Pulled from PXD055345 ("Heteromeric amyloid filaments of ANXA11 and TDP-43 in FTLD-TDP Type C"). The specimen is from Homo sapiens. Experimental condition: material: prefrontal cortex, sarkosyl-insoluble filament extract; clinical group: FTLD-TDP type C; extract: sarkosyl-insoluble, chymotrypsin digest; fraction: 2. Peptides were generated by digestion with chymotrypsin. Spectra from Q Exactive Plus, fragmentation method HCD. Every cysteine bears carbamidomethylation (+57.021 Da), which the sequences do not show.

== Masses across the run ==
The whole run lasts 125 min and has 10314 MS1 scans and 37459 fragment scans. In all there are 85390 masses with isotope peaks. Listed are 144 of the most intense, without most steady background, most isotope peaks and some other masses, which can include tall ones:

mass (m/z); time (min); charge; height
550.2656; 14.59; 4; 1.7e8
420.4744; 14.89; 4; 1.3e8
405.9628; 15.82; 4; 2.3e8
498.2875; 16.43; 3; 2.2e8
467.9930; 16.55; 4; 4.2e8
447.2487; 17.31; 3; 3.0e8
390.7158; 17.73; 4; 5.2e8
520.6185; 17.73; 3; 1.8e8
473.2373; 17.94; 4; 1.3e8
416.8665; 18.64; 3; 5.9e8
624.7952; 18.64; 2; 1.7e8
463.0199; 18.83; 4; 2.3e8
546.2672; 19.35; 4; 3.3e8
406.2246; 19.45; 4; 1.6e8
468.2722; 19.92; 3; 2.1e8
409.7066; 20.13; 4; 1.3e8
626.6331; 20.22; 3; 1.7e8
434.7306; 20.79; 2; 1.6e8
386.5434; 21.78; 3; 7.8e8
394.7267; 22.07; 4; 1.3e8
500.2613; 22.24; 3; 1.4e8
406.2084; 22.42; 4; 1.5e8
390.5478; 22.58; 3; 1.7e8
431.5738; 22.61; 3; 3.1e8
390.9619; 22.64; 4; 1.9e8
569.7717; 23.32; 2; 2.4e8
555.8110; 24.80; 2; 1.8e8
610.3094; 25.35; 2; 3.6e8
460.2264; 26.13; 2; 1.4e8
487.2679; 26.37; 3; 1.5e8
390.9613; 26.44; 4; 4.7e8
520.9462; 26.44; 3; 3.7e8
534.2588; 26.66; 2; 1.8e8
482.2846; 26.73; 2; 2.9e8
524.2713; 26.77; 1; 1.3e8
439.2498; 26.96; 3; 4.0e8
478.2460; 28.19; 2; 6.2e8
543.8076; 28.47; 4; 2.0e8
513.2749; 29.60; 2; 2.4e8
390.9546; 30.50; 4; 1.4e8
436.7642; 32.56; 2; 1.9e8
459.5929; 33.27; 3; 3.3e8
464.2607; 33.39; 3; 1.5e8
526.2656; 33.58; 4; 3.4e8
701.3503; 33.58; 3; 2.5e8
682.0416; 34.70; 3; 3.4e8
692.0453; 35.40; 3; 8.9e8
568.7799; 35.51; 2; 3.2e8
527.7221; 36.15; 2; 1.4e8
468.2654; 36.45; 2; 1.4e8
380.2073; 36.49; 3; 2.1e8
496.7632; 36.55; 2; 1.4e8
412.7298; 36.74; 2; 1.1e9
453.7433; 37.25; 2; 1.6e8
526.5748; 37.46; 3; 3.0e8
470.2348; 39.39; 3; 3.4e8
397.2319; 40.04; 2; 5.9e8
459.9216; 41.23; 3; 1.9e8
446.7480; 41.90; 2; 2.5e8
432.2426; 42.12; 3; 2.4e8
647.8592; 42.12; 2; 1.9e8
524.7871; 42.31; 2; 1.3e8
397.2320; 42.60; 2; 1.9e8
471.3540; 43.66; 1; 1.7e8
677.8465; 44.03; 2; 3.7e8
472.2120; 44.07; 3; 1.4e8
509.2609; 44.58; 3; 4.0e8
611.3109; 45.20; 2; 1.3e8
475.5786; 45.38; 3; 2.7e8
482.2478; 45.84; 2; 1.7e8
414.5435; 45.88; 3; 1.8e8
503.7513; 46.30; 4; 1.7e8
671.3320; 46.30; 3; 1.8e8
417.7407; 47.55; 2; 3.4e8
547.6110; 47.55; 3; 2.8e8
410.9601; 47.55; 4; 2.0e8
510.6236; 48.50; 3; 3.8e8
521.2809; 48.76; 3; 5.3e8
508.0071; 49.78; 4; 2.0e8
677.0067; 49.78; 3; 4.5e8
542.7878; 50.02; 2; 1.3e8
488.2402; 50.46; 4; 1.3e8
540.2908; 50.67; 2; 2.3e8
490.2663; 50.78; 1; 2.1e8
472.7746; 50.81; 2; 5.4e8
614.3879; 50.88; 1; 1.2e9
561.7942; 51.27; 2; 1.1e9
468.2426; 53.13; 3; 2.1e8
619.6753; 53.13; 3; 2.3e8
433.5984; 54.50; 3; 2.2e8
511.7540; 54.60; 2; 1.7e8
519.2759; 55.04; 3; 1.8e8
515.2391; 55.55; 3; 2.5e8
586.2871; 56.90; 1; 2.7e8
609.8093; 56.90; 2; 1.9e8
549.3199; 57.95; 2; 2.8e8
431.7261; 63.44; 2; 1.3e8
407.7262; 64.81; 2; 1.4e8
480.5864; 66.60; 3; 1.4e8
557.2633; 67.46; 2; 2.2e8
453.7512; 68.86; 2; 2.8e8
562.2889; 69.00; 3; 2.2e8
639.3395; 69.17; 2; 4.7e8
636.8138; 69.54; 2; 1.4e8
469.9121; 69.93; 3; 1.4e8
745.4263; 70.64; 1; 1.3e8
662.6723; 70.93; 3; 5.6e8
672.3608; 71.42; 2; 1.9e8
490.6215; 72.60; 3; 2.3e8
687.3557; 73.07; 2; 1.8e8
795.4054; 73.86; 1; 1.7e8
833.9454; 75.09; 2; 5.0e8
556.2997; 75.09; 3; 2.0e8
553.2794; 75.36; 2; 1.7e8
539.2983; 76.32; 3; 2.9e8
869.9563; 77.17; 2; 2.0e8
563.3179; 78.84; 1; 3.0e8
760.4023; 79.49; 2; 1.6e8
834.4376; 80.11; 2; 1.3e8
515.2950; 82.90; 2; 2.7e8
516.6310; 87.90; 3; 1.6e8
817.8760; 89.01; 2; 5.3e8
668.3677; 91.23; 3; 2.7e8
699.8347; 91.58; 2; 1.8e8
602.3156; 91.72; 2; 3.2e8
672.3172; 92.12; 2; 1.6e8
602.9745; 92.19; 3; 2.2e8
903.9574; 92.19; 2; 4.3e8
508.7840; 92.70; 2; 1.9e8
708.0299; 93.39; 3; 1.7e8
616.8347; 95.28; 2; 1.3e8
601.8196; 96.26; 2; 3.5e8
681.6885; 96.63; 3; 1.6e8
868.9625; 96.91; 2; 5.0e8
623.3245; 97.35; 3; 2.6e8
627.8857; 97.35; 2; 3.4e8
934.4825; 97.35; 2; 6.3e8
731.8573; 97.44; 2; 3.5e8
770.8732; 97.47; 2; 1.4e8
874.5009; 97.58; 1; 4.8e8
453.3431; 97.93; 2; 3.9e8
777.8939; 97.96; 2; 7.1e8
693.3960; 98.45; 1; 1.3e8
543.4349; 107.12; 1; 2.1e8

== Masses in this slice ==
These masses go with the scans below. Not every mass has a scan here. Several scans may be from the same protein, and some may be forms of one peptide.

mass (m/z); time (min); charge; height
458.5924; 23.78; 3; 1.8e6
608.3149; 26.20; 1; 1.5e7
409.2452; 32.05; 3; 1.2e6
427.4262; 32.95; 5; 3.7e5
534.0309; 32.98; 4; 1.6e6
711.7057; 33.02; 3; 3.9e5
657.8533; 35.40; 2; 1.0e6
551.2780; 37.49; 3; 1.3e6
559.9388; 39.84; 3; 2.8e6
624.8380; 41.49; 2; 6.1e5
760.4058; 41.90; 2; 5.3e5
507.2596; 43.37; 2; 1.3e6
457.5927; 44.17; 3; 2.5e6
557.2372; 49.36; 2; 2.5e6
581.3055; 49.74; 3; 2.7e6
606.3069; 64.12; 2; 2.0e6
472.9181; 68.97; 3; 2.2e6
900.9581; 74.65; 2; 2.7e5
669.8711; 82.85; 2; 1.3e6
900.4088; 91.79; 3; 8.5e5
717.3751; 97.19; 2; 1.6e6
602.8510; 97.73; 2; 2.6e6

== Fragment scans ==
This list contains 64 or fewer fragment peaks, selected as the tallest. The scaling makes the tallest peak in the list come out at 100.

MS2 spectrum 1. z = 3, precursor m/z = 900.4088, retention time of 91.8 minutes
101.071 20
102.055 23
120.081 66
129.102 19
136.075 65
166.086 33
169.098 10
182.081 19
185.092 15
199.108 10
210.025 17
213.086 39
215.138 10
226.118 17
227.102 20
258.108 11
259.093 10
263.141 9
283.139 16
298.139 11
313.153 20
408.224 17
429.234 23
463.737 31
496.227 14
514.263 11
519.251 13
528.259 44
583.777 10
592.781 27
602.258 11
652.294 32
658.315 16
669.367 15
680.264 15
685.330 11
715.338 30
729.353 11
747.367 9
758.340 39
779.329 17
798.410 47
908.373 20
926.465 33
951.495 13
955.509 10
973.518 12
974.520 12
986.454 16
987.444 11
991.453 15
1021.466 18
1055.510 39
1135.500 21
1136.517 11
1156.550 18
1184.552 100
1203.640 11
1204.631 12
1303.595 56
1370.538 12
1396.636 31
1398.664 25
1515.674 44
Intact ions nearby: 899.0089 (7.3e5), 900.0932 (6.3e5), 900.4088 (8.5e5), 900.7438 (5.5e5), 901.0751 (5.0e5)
Suggested sequence: LGGRSPTEQEEPDPANLEVDHDFF
Probability correct: 99%
Runners-up: -
Peak labels:
  166.086 y1
  313.153 y2
  680.264 y5
  779.329 y6
  908.373 y7
  1021.466 y8
  1135.500 y9
  1303.595 y11
  652.294 y11++
  1515.674 y13
  758.340 y13++
  669.367 b7
  798.410 b8
  926.465 b9
  463.737 b9++
  1055.510 b10
  528.259 b10++
  1184.552 b11
  592.781 b11++
  1396.636 b13
  1136.517 b21++
  519.251 b10-H2O++
  583.777 b11-H2O++
  1156.550 a11
  169.098 int. PA
  185.092 int. SP
  199.108 int. PT
  213.086 int. PD
  227.102 int. EP
  258.108 int. EQ
  259.093 int. EE
  283.139 int. PAN
  101.071 imm. Q
  102.055 imm. E
  120.081 imm. F

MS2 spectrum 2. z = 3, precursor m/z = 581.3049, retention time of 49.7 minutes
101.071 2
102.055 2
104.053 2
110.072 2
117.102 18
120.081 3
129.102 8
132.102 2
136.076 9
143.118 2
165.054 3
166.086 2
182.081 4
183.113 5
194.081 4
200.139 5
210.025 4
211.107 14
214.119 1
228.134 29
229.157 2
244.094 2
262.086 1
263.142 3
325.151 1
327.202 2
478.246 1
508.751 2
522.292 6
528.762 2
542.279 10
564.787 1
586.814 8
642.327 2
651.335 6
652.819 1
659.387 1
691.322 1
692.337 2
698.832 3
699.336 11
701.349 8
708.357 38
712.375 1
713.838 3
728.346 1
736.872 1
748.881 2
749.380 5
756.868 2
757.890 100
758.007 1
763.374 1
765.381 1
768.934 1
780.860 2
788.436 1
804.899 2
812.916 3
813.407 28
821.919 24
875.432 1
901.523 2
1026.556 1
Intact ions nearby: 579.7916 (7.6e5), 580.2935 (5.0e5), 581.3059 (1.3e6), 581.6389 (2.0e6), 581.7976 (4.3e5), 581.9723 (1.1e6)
Suggested sequence: VQVNEETGNRRPVML
Probability correct: 99%
Runners-up: -
Peak labels:
  132.102 y1
  263.142 y2
  522.292 y9++
  586.814 y10++
  651.335 y11++
  708.357 y12++
  757.890 y13++
  821.919 y14++
  228.134 b2
  327.202 b3
  699.336 b6
  642.327 b11++
  1026.556 y9-NH3
  748.881 y13-H2O++
  749.380 y13-NH3++
  812.916 y14-H2O++
  813.407 y14-NH3++
  211.107 b2-NH3
  200.139 a2
  214.119 int. VN
  244.094 int. NE
  101.071 imm. Q
  102.055 imm. E
  104.053 imm. M

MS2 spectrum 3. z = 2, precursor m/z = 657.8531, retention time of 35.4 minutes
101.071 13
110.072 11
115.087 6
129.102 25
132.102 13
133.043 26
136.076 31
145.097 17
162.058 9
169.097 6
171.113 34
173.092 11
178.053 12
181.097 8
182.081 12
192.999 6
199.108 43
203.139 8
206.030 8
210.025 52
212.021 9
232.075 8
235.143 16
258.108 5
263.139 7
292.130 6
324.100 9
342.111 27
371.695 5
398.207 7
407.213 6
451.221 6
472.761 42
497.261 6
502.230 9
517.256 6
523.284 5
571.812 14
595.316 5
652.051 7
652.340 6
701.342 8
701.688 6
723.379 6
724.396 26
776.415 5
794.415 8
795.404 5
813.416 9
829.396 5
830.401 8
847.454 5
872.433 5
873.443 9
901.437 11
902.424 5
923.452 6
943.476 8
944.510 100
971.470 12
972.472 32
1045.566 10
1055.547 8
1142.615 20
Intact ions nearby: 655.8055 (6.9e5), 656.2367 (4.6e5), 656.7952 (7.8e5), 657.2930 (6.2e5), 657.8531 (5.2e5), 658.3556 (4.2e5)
Suggested sequence: TAPTPAARSTASAL
Probability correct: 99%
Runners-up: -
Peak labels:
  132.102 y1
  203.139 y2
  776.415 y8
  847.454 y9
  944.510 y10
  472.761 y10++
  1045.566 y11
  523.284 y11++
  1142.615 y12
  571.812 y12++
  173.092 b2
  145.097 a2

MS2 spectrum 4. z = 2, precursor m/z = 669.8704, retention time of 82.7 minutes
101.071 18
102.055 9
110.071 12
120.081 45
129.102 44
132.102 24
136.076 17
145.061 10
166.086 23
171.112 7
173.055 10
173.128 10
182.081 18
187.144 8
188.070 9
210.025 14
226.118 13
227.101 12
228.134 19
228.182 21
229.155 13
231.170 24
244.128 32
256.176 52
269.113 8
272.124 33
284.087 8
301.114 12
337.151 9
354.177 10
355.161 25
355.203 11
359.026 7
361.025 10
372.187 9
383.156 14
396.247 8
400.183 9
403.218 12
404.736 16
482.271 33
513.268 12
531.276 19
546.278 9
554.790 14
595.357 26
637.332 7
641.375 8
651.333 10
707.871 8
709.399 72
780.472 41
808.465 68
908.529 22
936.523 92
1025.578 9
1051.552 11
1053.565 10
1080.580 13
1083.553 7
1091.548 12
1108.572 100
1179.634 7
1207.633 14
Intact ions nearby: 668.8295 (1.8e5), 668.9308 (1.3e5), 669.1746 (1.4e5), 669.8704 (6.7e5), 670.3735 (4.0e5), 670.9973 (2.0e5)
Suggested sequence: RVPELNVQN(deam)GVL
Probability correct: 99%
Runners-up: -
Peak labels:
  132.102 y1
  231.170 y2
  403.218 y4
  531.276 y5
  256.176 b2
  482.271 b4
  595.357 b5
  709.399 b6
  355.203 b6++
  808.465 b7
  404.736 b7++
  936.523 b8
  1051.552 b9
  1108.572 b10
  554.790 b10++
  1207.633 b11
  1091.548 b10-NH3
  546.278 b10-NH3++
  228.182 a2
  780.472 a7
  908.529 a8
  1080.580 a10
  145.061 int. N(deam)G-CO
  173.055 int. N(deam)G
  227.101 int. PE
  228.134 int. LN
  272.124 int. N(deam)GV
  301.114 int. QN(deam)G
  400.183 int. VQN(deam)G
  101.071 imm. Q
  102.055 imm. E

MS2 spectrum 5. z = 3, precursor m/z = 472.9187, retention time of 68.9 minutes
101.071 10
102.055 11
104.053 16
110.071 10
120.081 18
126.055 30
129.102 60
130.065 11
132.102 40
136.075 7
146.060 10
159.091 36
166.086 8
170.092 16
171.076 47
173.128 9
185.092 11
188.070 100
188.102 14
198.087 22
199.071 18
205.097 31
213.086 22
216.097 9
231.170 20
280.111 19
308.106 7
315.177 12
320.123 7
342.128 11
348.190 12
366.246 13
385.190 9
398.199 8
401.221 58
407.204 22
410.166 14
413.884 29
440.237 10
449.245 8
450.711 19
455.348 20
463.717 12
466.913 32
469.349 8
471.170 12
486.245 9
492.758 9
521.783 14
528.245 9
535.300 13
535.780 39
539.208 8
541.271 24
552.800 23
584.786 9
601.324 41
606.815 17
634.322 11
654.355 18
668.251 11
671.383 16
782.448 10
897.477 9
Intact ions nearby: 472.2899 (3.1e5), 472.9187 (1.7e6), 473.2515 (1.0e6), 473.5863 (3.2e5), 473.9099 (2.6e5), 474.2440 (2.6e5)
Suggested sequence: QSPDEEMKKIVL
Probability correct: 90%
Runners-up: -
Peak labels:
  132.102 y1
  231.170 y2
  366.246 y6++
  552.800 y9++
  601.324 y10++
  401.221 y10+++
  216.097 b2
  198.087 b2-H2O
  199.071 b2-NH3
  410.166 b4-H2O
  539.208 b5-H2O
  668.251 b6-H2O
  528.245 b9-H2O++
  584.786 b10-H2O++
  634.322 b11-H2O++
  101.071 a1
  188.102 a2
  466.913 precursor-H2O+++
  342.128 int. PDE
  469.349 int. KKIV
  471.170 int. PDEE
  102.055 imm. E
  104.053 imm. M

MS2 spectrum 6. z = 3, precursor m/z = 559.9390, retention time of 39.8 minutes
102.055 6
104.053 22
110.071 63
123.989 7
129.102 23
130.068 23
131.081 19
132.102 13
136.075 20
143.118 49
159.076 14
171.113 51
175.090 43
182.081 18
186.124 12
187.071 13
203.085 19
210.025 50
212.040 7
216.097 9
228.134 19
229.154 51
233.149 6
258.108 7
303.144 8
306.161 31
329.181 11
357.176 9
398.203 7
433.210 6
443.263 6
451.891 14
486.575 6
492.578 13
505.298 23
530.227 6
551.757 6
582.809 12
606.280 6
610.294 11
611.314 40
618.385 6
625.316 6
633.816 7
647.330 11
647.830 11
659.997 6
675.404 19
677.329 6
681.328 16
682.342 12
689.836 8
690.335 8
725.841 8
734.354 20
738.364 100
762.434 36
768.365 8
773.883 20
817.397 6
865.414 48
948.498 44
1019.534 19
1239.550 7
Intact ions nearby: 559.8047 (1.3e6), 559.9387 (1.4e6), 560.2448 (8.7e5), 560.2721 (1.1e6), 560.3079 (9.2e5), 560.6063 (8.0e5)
Suggested sequence: MAPERIDPSASRQGY
Probability correct: 99%
Runners-up: -
Peak labels:
  182.081 y1
  610.294 y5
  681.328 y6
  768.365 y7
  865.414 y8
  433.210 y8++
  625.316 y11++
  689.836 y12++
  738.364 y13++
  492.578 y13+++
  773.883 y14++
  203.085 b2
  175.090 a2
  611.314 int. PERID
  102.055 imm. E
  104.053 imm. M
  136.075 imm. Y
  690.335 y12++ iso1

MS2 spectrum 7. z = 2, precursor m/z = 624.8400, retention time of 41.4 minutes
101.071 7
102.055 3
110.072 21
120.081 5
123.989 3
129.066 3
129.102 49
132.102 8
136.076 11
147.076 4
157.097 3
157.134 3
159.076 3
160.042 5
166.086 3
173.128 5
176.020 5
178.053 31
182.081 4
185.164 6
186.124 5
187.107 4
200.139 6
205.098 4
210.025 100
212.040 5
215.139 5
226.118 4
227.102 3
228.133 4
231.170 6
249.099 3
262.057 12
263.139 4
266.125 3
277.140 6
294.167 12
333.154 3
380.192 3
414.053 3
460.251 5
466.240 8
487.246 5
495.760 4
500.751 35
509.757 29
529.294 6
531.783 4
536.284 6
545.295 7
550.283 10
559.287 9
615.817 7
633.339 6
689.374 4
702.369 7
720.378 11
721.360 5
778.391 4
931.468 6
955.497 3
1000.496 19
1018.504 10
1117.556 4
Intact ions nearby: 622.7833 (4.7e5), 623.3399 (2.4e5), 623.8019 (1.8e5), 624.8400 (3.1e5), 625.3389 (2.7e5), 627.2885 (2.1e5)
Suggested sequence: HRPIESPGGSVL
Probability correct: 99%
Runners-up: -
Peak labels:
  132.102 y1
  231.170 y2
  529.294 y6
  955.497 y10
  294.167 b2
  633.339 b5
  720.378 b6
  931.468 b9
  466.240 b9++
  1018.504 b10
  509.757 b10++
  1117.556 b11
  559.287 b11++
  277.140 b2-NH3
  702.369 b6-H2O
  1000.496 b10-H2O
  500.751 b10-H2O++
  550.283 b11-H2O++
  102.055 imm. E
  110.072 imm. H

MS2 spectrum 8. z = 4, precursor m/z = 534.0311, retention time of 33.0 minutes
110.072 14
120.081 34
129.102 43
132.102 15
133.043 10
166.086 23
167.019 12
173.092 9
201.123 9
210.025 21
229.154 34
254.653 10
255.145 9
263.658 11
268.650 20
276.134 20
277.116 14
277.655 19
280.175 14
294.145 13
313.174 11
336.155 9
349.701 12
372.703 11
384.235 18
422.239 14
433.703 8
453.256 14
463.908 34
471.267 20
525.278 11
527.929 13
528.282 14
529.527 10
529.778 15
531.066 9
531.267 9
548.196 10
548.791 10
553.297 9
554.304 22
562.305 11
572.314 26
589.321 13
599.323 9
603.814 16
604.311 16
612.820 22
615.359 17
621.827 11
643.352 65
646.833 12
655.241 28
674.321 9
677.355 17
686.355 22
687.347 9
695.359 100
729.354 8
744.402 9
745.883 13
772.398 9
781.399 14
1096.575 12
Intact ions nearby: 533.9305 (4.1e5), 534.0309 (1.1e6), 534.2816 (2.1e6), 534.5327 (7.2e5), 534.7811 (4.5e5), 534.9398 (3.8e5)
Suggested sequence: RINSTATPDQDRDKIKQF
Probability correct: 99%
Runners-up: -
Peak labels:
  166.086 y1
  294.145 y2
  422.239 y3
  589.321 y9++
  646.833 y10++
  695.359 y11++
  463.908 y11+++
  745.883 y12++
  781.399 y13++
  384.235 b3
  471.267 b4
  572.314 b5
  643.352 b6
  744.402 b7
  372.703 b7++
  276.134 y2-H2O
  277.116 y2-NH3
  686.355 y11-H2O++
  772.398 y13-H2O++
  453.256 b4-H2O
  554.304 b5-H2O
  277.655 b5-H2O++
  313.174 b6-H2O++
  615.359 a6
  529.527 precursor-H2O++++
  529.778 precursor-NH3++++
  173.092 int. TA
  120.081 imm. F

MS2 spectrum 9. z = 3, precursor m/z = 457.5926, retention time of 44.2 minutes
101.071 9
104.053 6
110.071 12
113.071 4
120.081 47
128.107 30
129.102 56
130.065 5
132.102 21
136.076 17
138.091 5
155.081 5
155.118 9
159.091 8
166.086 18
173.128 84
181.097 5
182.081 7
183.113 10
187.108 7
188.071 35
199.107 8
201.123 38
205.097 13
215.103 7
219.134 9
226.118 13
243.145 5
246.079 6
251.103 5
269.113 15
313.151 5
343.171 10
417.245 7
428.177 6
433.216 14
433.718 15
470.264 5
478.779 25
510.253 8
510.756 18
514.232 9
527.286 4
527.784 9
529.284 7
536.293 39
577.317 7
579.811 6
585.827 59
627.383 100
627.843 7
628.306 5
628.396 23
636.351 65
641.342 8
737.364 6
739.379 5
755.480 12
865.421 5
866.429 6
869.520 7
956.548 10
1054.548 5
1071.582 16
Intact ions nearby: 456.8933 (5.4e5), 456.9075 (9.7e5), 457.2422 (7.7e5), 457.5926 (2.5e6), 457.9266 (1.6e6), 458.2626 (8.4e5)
Suggested sequence: VTVDSNKPIREL
Probability correct: 99%
Runners-up: -
Peak labels:
  132.102 y1
  417.245 y3
  627.383 y5
  755.480 y6
  869.520 y7
  956.548 y8
  478.779 y8++
  1071.582 y9
  536.293 y9++
  585.827 y10++
  636.351 y11++
  201.123 b2
  470.264 y8-NH3++
  1054.548 y9-NH3
  527.286 y9-H2O++
  527.784 y9-NH3++
  577.317 y10-NH3++
  627.843 y11-NH3++
  183.113 b2-H2O
  173.128 a2
  187.108 int. VD-CO
  215.103 int. VD
  243.145 int. NK

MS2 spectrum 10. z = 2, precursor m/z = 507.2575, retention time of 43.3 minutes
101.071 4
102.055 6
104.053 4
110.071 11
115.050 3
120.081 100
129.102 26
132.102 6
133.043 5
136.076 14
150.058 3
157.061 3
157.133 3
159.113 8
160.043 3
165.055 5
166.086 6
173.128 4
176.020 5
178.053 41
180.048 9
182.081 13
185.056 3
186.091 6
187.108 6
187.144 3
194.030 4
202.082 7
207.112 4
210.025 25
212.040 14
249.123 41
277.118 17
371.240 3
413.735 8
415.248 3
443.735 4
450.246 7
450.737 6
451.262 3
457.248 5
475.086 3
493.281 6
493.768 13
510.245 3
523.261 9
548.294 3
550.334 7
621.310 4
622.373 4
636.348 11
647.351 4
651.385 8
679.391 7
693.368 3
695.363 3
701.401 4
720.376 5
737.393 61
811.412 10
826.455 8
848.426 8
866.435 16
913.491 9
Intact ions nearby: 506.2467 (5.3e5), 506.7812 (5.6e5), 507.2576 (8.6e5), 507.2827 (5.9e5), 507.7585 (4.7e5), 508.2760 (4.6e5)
Suggested sequence: FETLRQGY
Probability correct: 99%
Runners-up: -
Peak labels:
  182.081 y1
  523.261 y4
  636.348 y5
  737.393 y6
  866.435 y7
  277.118 b2
  647.351 b5
  848.426 y7-H2O
  249.123 a2
  371.240 int. TLR
  101.071 imm. Q
  102.055 imm. E
  120.081 imm. F
  136.076 imm. Y

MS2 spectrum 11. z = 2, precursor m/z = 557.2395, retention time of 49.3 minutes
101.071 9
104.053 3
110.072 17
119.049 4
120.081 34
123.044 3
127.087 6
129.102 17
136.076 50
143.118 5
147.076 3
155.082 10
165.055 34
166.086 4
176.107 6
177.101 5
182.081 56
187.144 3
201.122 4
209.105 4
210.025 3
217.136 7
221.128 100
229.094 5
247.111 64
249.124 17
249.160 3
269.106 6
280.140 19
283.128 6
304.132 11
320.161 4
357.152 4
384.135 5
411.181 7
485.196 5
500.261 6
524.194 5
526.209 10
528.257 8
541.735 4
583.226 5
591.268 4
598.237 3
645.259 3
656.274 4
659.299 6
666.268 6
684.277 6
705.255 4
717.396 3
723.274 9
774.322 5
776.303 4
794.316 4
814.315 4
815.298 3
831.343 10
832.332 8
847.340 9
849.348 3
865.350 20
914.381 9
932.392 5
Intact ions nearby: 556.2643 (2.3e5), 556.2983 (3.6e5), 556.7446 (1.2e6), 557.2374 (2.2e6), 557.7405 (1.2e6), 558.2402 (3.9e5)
Suggested sequence: TFAAHMDGTY
Probability correct: 90%
Runners-up: -
Peak labels:
  182.081 y1
  283.128 y2
  723.274 y6
  794.316 y7
  865.350 y8
  249.124 b2
  320.161 b3
  528.257 b5
  659.299 b6
  774.322 b7
  831.343 b8
  932.392 b9
  776.303 y7-H2O
  847.340 y8-H2O
  914.381 b9-H2O
  221.128 a2
  500.261 a5
  209.105 int. AH
  269.106 int. HM
  280.140 int. AAH
  384.135 int. HMD
  411.181 int. AAHM
  104.053 imm. M
  110.072 imm. H
  120.081 imm. F
  136.076 imm. Y

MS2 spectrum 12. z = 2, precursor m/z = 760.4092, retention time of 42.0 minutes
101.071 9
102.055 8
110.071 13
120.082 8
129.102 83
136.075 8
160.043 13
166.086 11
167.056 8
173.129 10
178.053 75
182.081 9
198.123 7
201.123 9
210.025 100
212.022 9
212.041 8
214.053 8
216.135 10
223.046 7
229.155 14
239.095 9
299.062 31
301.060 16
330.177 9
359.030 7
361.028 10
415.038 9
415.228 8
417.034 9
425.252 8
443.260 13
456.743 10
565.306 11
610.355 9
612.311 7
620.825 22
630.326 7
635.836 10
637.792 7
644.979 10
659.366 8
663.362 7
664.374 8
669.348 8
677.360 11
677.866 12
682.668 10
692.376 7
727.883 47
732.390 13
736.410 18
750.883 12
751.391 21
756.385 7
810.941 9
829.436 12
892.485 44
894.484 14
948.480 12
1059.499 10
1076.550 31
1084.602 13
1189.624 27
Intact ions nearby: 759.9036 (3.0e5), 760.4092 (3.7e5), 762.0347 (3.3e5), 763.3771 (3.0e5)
Suggested sequence: NSKLQQQREQIF at M+1
Probability correct: 99%
Runners-up: -
Peak labels:
  166.086 y1
  692.376 y5
  948.480 y7
  1076.550 y8
  1189.624 y9
  659.366 y10++
  330.177 b3
  443.260 b4
  620.825 b10++
  677.360 b11++
  425.252 b4-H2O
  612.311 b10-NH3++
  751.391 precursor-NH3++
  101.071 imm. Q
  102.055 imm. E
  120.082 imm. F
  677.866 b11++ iso1

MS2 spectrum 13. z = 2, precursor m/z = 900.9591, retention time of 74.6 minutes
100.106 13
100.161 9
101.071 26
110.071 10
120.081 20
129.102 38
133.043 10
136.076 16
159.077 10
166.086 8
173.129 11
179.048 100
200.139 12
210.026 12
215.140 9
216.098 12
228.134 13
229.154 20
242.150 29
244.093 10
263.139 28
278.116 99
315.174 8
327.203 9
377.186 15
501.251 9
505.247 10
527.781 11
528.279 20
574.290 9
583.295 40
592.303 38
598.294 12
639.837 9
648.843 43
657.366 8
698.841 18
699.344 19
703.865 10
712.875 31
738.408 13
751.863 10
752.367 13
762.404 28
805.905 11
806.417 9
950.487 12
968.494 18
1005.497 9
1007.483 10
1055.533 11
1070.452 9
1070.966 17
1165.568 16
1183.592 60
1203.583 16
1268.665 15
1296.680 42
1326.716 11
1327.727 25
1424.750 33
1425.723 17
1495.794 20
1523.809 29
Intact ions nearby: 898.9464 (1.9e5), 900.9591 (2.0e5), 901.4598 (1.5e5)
Suggested sequence: ELERPLTESQIQVVC
Probability correct: 99%
Runners-up: -
Peak labels:
  179.048 y1
  278.116 y2
  377.186 y3
  505.247 y4
  528.279 b4
  738.408 b6
  968.494 b8
  1055.533 b9
  1183.592 b10
  592.303 b10++
  1296.680 b11
  648.843 b11++
  1424.750 b12
  712.875 b12++
  1523.809 b13
  762.404 b13++
  950.487 b8-H2O
  1165.568 b10-H2O
  583.295 b10-H2O++
  639.837 b11-H2O++
  703.865 b12-H2O++
  215.140 a2
  200.139 int. QV-CO
  216.098 int. SQ
  228.134 int. QV
  242.150 int. QI
  327.203 int. QVV
  101.071 imm. Q
  133.043 imm. C(cam)

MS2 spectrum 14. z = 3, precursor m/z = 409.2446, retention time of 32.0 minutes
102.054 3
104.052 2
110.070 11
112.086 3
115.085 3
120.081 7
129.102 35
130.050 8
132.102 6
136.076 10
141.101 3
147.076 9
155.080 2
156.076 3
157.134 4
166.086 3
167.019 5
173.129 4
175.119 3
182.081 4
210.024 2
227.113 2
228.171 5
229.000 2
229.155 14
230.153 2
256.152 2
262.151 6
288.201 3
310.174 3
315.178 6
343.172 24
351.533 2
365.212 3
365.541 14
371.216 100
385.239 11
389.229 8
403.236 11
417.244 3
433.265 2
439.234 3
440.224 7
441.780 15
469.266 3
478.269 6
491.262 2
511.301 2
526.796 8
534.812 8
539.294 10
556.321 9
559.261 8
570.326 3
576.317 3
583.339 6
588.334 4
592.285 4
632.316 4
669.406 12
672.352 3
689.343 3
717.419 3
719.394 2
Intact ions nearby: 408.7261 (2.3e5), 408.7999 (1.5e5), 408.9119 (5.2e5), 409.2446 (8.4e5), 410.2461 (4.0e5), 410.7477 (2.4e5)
Suggested sequence: RGEPVIRERL at M+1
Probability correct: 99%
Runners-up: -
Peak labels:
  132.102 y1
  288.201 y2
  417.244 y3
  441.780 y7++
  534.812 y9++
  343.172 b3
  440.224 b4
  539.294 b5
  469.266 b8++
  556.321 y4-NH3
  669.406 y5-NH3
  433.265 y7-NH3++
  315.178 a3
  511.301 a5
  403.236 precursor-NH3+++
  102.054 imm. E
  112.086 imm. R-NH3

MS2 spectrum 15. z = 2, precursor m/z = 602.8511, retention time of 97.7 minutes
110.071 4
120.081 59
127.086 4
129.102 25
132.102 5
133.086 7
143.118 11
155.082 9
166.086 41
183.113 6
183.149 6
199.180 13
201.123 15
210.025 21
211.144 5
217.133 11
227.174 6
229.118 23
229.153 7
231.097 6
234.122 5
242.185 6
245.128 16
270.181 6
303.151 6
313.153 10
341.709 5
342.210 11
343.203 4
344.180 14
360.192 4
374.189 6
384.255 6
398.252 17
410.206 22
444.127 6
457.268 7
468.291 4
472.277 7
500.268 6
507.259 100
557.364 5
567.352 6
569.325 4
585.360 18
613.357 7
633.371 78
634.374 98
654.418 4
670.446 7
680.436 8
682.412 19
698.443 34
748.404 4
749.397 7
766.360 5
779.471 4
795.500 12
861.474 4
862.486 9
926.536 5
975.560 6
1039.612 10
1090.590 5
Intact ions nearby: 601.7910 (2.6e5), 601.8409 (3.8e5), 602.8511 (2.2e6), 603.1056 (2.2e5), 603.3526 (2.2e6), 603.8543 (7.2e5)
Suggested sequence: IKTEILPPFF
Probability correct: 99%
Runners-up: -
Peak labels:
  166.086 y1
  313.153 y2
  410.206 y3
  507.259 y4
  242.185 b2
  472.277 b4
  585.360 b5
  698.443 b6
  795.500 b7
  398.252 b7++
  1039.612 b9
  567.352 b5-H2O
  680.436 b6-H2O
  557.364 a5
  670.446 a6
  344.180 int. TEI
  457.268 int. TEIL
  120.081 imm. F

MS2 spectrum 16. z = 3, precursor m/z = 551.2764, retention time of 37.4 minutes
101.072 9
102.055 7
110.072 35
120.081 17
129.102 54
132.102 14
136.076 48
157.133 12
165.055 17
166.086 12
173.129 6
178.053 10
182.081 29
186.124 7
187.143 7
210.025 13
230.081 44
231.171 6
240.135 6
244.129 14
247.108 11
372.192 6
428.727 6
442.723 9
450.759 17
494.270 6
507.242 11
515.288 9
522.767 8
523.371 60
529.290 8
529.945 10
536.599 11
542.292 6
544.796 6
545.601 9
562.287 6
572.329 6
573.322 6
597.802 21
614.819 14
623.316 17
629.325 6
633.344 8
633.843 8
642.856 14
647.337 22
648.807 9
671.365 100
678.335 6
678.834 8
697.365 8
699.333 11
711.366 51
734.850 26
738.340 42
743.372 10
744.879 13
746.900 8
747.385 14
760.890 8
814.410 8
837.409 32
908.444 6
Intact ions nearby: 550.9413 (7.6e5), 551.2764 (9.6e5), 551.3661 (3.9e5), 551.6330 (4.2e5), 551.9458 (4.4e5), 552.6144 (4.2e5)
Suggested sequence: LTKGDNNAVDDRGLY at M+1
Probability correct: 99%
Runners-up: -
Peak labels:
  182.081 y1
  623.316 y5
  738.340 y6
  837.409 y7
  908.444 y8
  515.288 b5
  629.325 b6
  743.372 b7
  372.192 b7++
  814.410 b8
  678.834 b13++
  187.143 a2
  136.076 imm. Y

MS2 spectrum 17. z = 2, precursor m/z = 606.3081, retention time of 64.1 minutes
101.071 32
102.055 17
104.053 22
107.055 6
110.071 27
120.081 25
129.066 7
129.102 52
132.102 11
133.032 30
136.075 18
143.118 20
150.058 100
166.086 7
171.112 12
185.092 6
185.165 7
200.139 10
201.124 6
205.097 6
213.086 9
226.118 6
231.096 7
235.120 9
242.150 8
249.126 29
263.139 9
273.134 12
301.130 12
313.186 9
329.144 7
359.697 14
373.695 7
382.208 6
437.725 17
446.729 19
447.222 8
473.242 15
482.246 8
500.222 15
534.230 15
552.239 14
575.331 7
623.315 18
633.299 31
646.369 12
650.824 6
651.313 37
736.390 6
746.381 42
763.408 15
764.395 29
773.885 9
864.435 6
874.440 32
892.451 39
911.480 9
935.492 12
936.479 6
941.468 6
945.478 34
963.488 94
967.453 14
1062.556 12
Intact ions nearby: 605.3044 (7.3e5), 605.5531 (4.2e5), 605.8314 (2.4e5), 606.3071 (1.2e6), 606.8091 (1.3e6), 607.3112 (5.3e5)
Suggested sequence: ETSPHVIQAVM
Probability correct: 99%
Runners-up: -
Peak labels:
  150.058 y1
  249.126 y2
  231.096 b2
  552.239 b5
  651.313 b6
  764.395 b7
  892.451 b8
  446.729 b8++
  963.488 b9
  482.246 b9++
  1062.556 b10
  213.086 b2-H2O
  534.230 b5-H2O
  633.299 b6-H2O
  746.381 b7-H2O
  373.695 b7-H2O++
  874.440 b8-H2O
  437.725 b8-H2O++
  945.478 b9-H2O
  473.242 b9-H2O++
  102.055 a1
  623.315 a6
  935.492 a9
  143.118 int. AV-CO
  171.112 int. AV
  185.092 int. SP
  235.120 int. PH
  242.150 int. IQ
  313.186 int. IQA
  575.331 int. PHVIQ
  646.369 int. PHVIQA
  101.071 imm. Q
  104.053 imm. M
  110.071 imm. H

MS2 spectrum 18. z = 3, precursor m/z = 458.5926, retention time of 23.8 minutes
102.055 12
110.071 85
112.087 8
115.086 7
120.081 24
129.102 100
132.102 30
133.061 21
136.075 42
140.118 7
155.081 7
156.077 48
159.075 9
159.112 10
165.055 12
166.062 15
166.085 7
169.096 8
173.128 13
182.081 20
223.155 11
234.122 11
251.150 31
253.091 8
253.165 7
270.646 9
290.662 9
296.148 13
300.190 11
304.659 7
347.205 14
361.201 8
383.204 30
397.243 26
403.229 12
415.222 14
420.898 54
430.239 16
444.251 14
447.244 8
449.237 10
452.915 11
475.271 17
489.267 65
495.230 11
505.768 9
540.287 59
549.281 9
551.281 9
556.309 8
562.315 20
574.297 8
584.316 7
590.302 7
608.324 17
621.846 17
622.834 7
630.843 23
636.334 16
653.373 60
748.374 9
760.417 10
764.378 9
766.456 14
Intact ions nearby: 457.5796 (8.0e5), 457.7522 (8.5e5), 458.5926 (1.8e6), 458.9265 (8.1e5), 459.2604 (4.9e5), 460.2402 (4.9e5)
Suggested sequence: LHDNKIIHRDL
Probability correct: 99%
Runners-up: -
Peak labels:
  132.102 y1
  403.229 y3
  540.287 y4
  270.646 y4++
  653.373 y5
  766.456 y6
  562.315 y9++
  630.843 y10++
  420.898 y10+++
  251.150 b2
  608.324 b5
  304.659 b5++
  361.201 b6++
  621.846 b10++
  636.334 y5-NH3
  590.302 b5-H2O
  296.148 b5-NH3++
  223.155 a2
  452.915 precursor-NH3+++
  495.230 int. HDNK
  110.071 imm. H
  112.087 imm. R-NH3

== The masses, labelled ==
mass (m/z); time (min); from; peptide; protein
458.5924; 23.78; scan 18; LHDNKIIHRDL; SLK
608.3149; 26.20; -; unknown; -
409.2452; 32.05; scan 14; RGEPVIRERL at M+1; HUWE1
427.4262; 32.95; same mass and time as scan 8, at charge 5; RINSTATPDQDRDKIKQF; SLK
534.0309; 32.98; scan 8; RINSTATPDQDRDKIKQF; SLK
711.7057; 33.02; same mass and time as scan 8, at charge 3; RINSTATPDQDRDKIKQF; SLK
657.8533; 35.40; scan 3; TAPTPAARSTASAL; HUWE1
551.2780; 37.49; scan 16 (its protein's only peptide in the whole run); LTKGDNNAVDDRGLY at M+1; SEC11A (or a close relative) (rests on one peptide)
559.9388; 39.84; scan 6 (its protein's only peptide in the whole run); MAPERIDPSASRQGY; MAP2K4 (rests on one peptide)
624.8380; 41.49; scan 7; HRPIESPGGSVL; HUWE1
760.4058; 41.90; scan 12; NSKLQQQREQIF at M+1; SLK
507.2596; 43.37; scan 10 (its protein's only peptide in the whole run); FETLRQGY; NUDT3 (rests on one peptide)
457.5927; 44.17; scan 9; VTVDSNKPIREL; SLK
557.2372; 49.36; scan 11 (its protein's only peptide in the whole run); TFAAHMDGTY; TMED2 (rests on one peptide)
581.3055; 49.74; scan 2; VQVNEETGNRRPVML; HUWE1
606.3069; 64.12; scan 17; ETSPHVIQAVM; SF3B1
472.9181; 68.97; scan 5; QSPDEEMKKIVL; SF3B1
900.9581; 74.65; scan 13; ELERPLTESQIQVVC; SLK
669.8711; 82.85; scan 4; RVPELNVQN(deam)GVL; SF3B1
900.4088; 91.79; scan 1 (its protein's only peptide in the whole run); LGGRSPTEQEEPDPANLEVDHDFF; FOXRED1 (rests on one peptide)
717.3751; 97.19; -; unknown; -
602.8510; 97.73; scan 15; IKTEILPPFF; SF3B1

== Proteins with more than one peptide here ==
- Scans 2, 3, 7 and 14: 4 peptides of E3 ubiquitin-protein ligase HUWE1 (HUWE1, Q7Z6Z7). These scans cover residues 859-870, 1092-1105, 1282-1291 and 1666-1680 of its 4374 residues.
- Scans 4, 5, 15 and 17: 4 peptides of Splicing factor 3B subunit 1 (SF3B1, O75533). These scans cover residues 778-789, 806-815, 1137-1148 and 1221-1231 of its 1304 residues.
- Scans 8, 9, 12, 13 and 18: 5 peptides of STE20-like serine/threonine-protein kinase (SLK, Q9H2G2). These scans cover residues 122-136, 146-156, 292-303, 849-860 and 1091-1108 of its 1235 residues.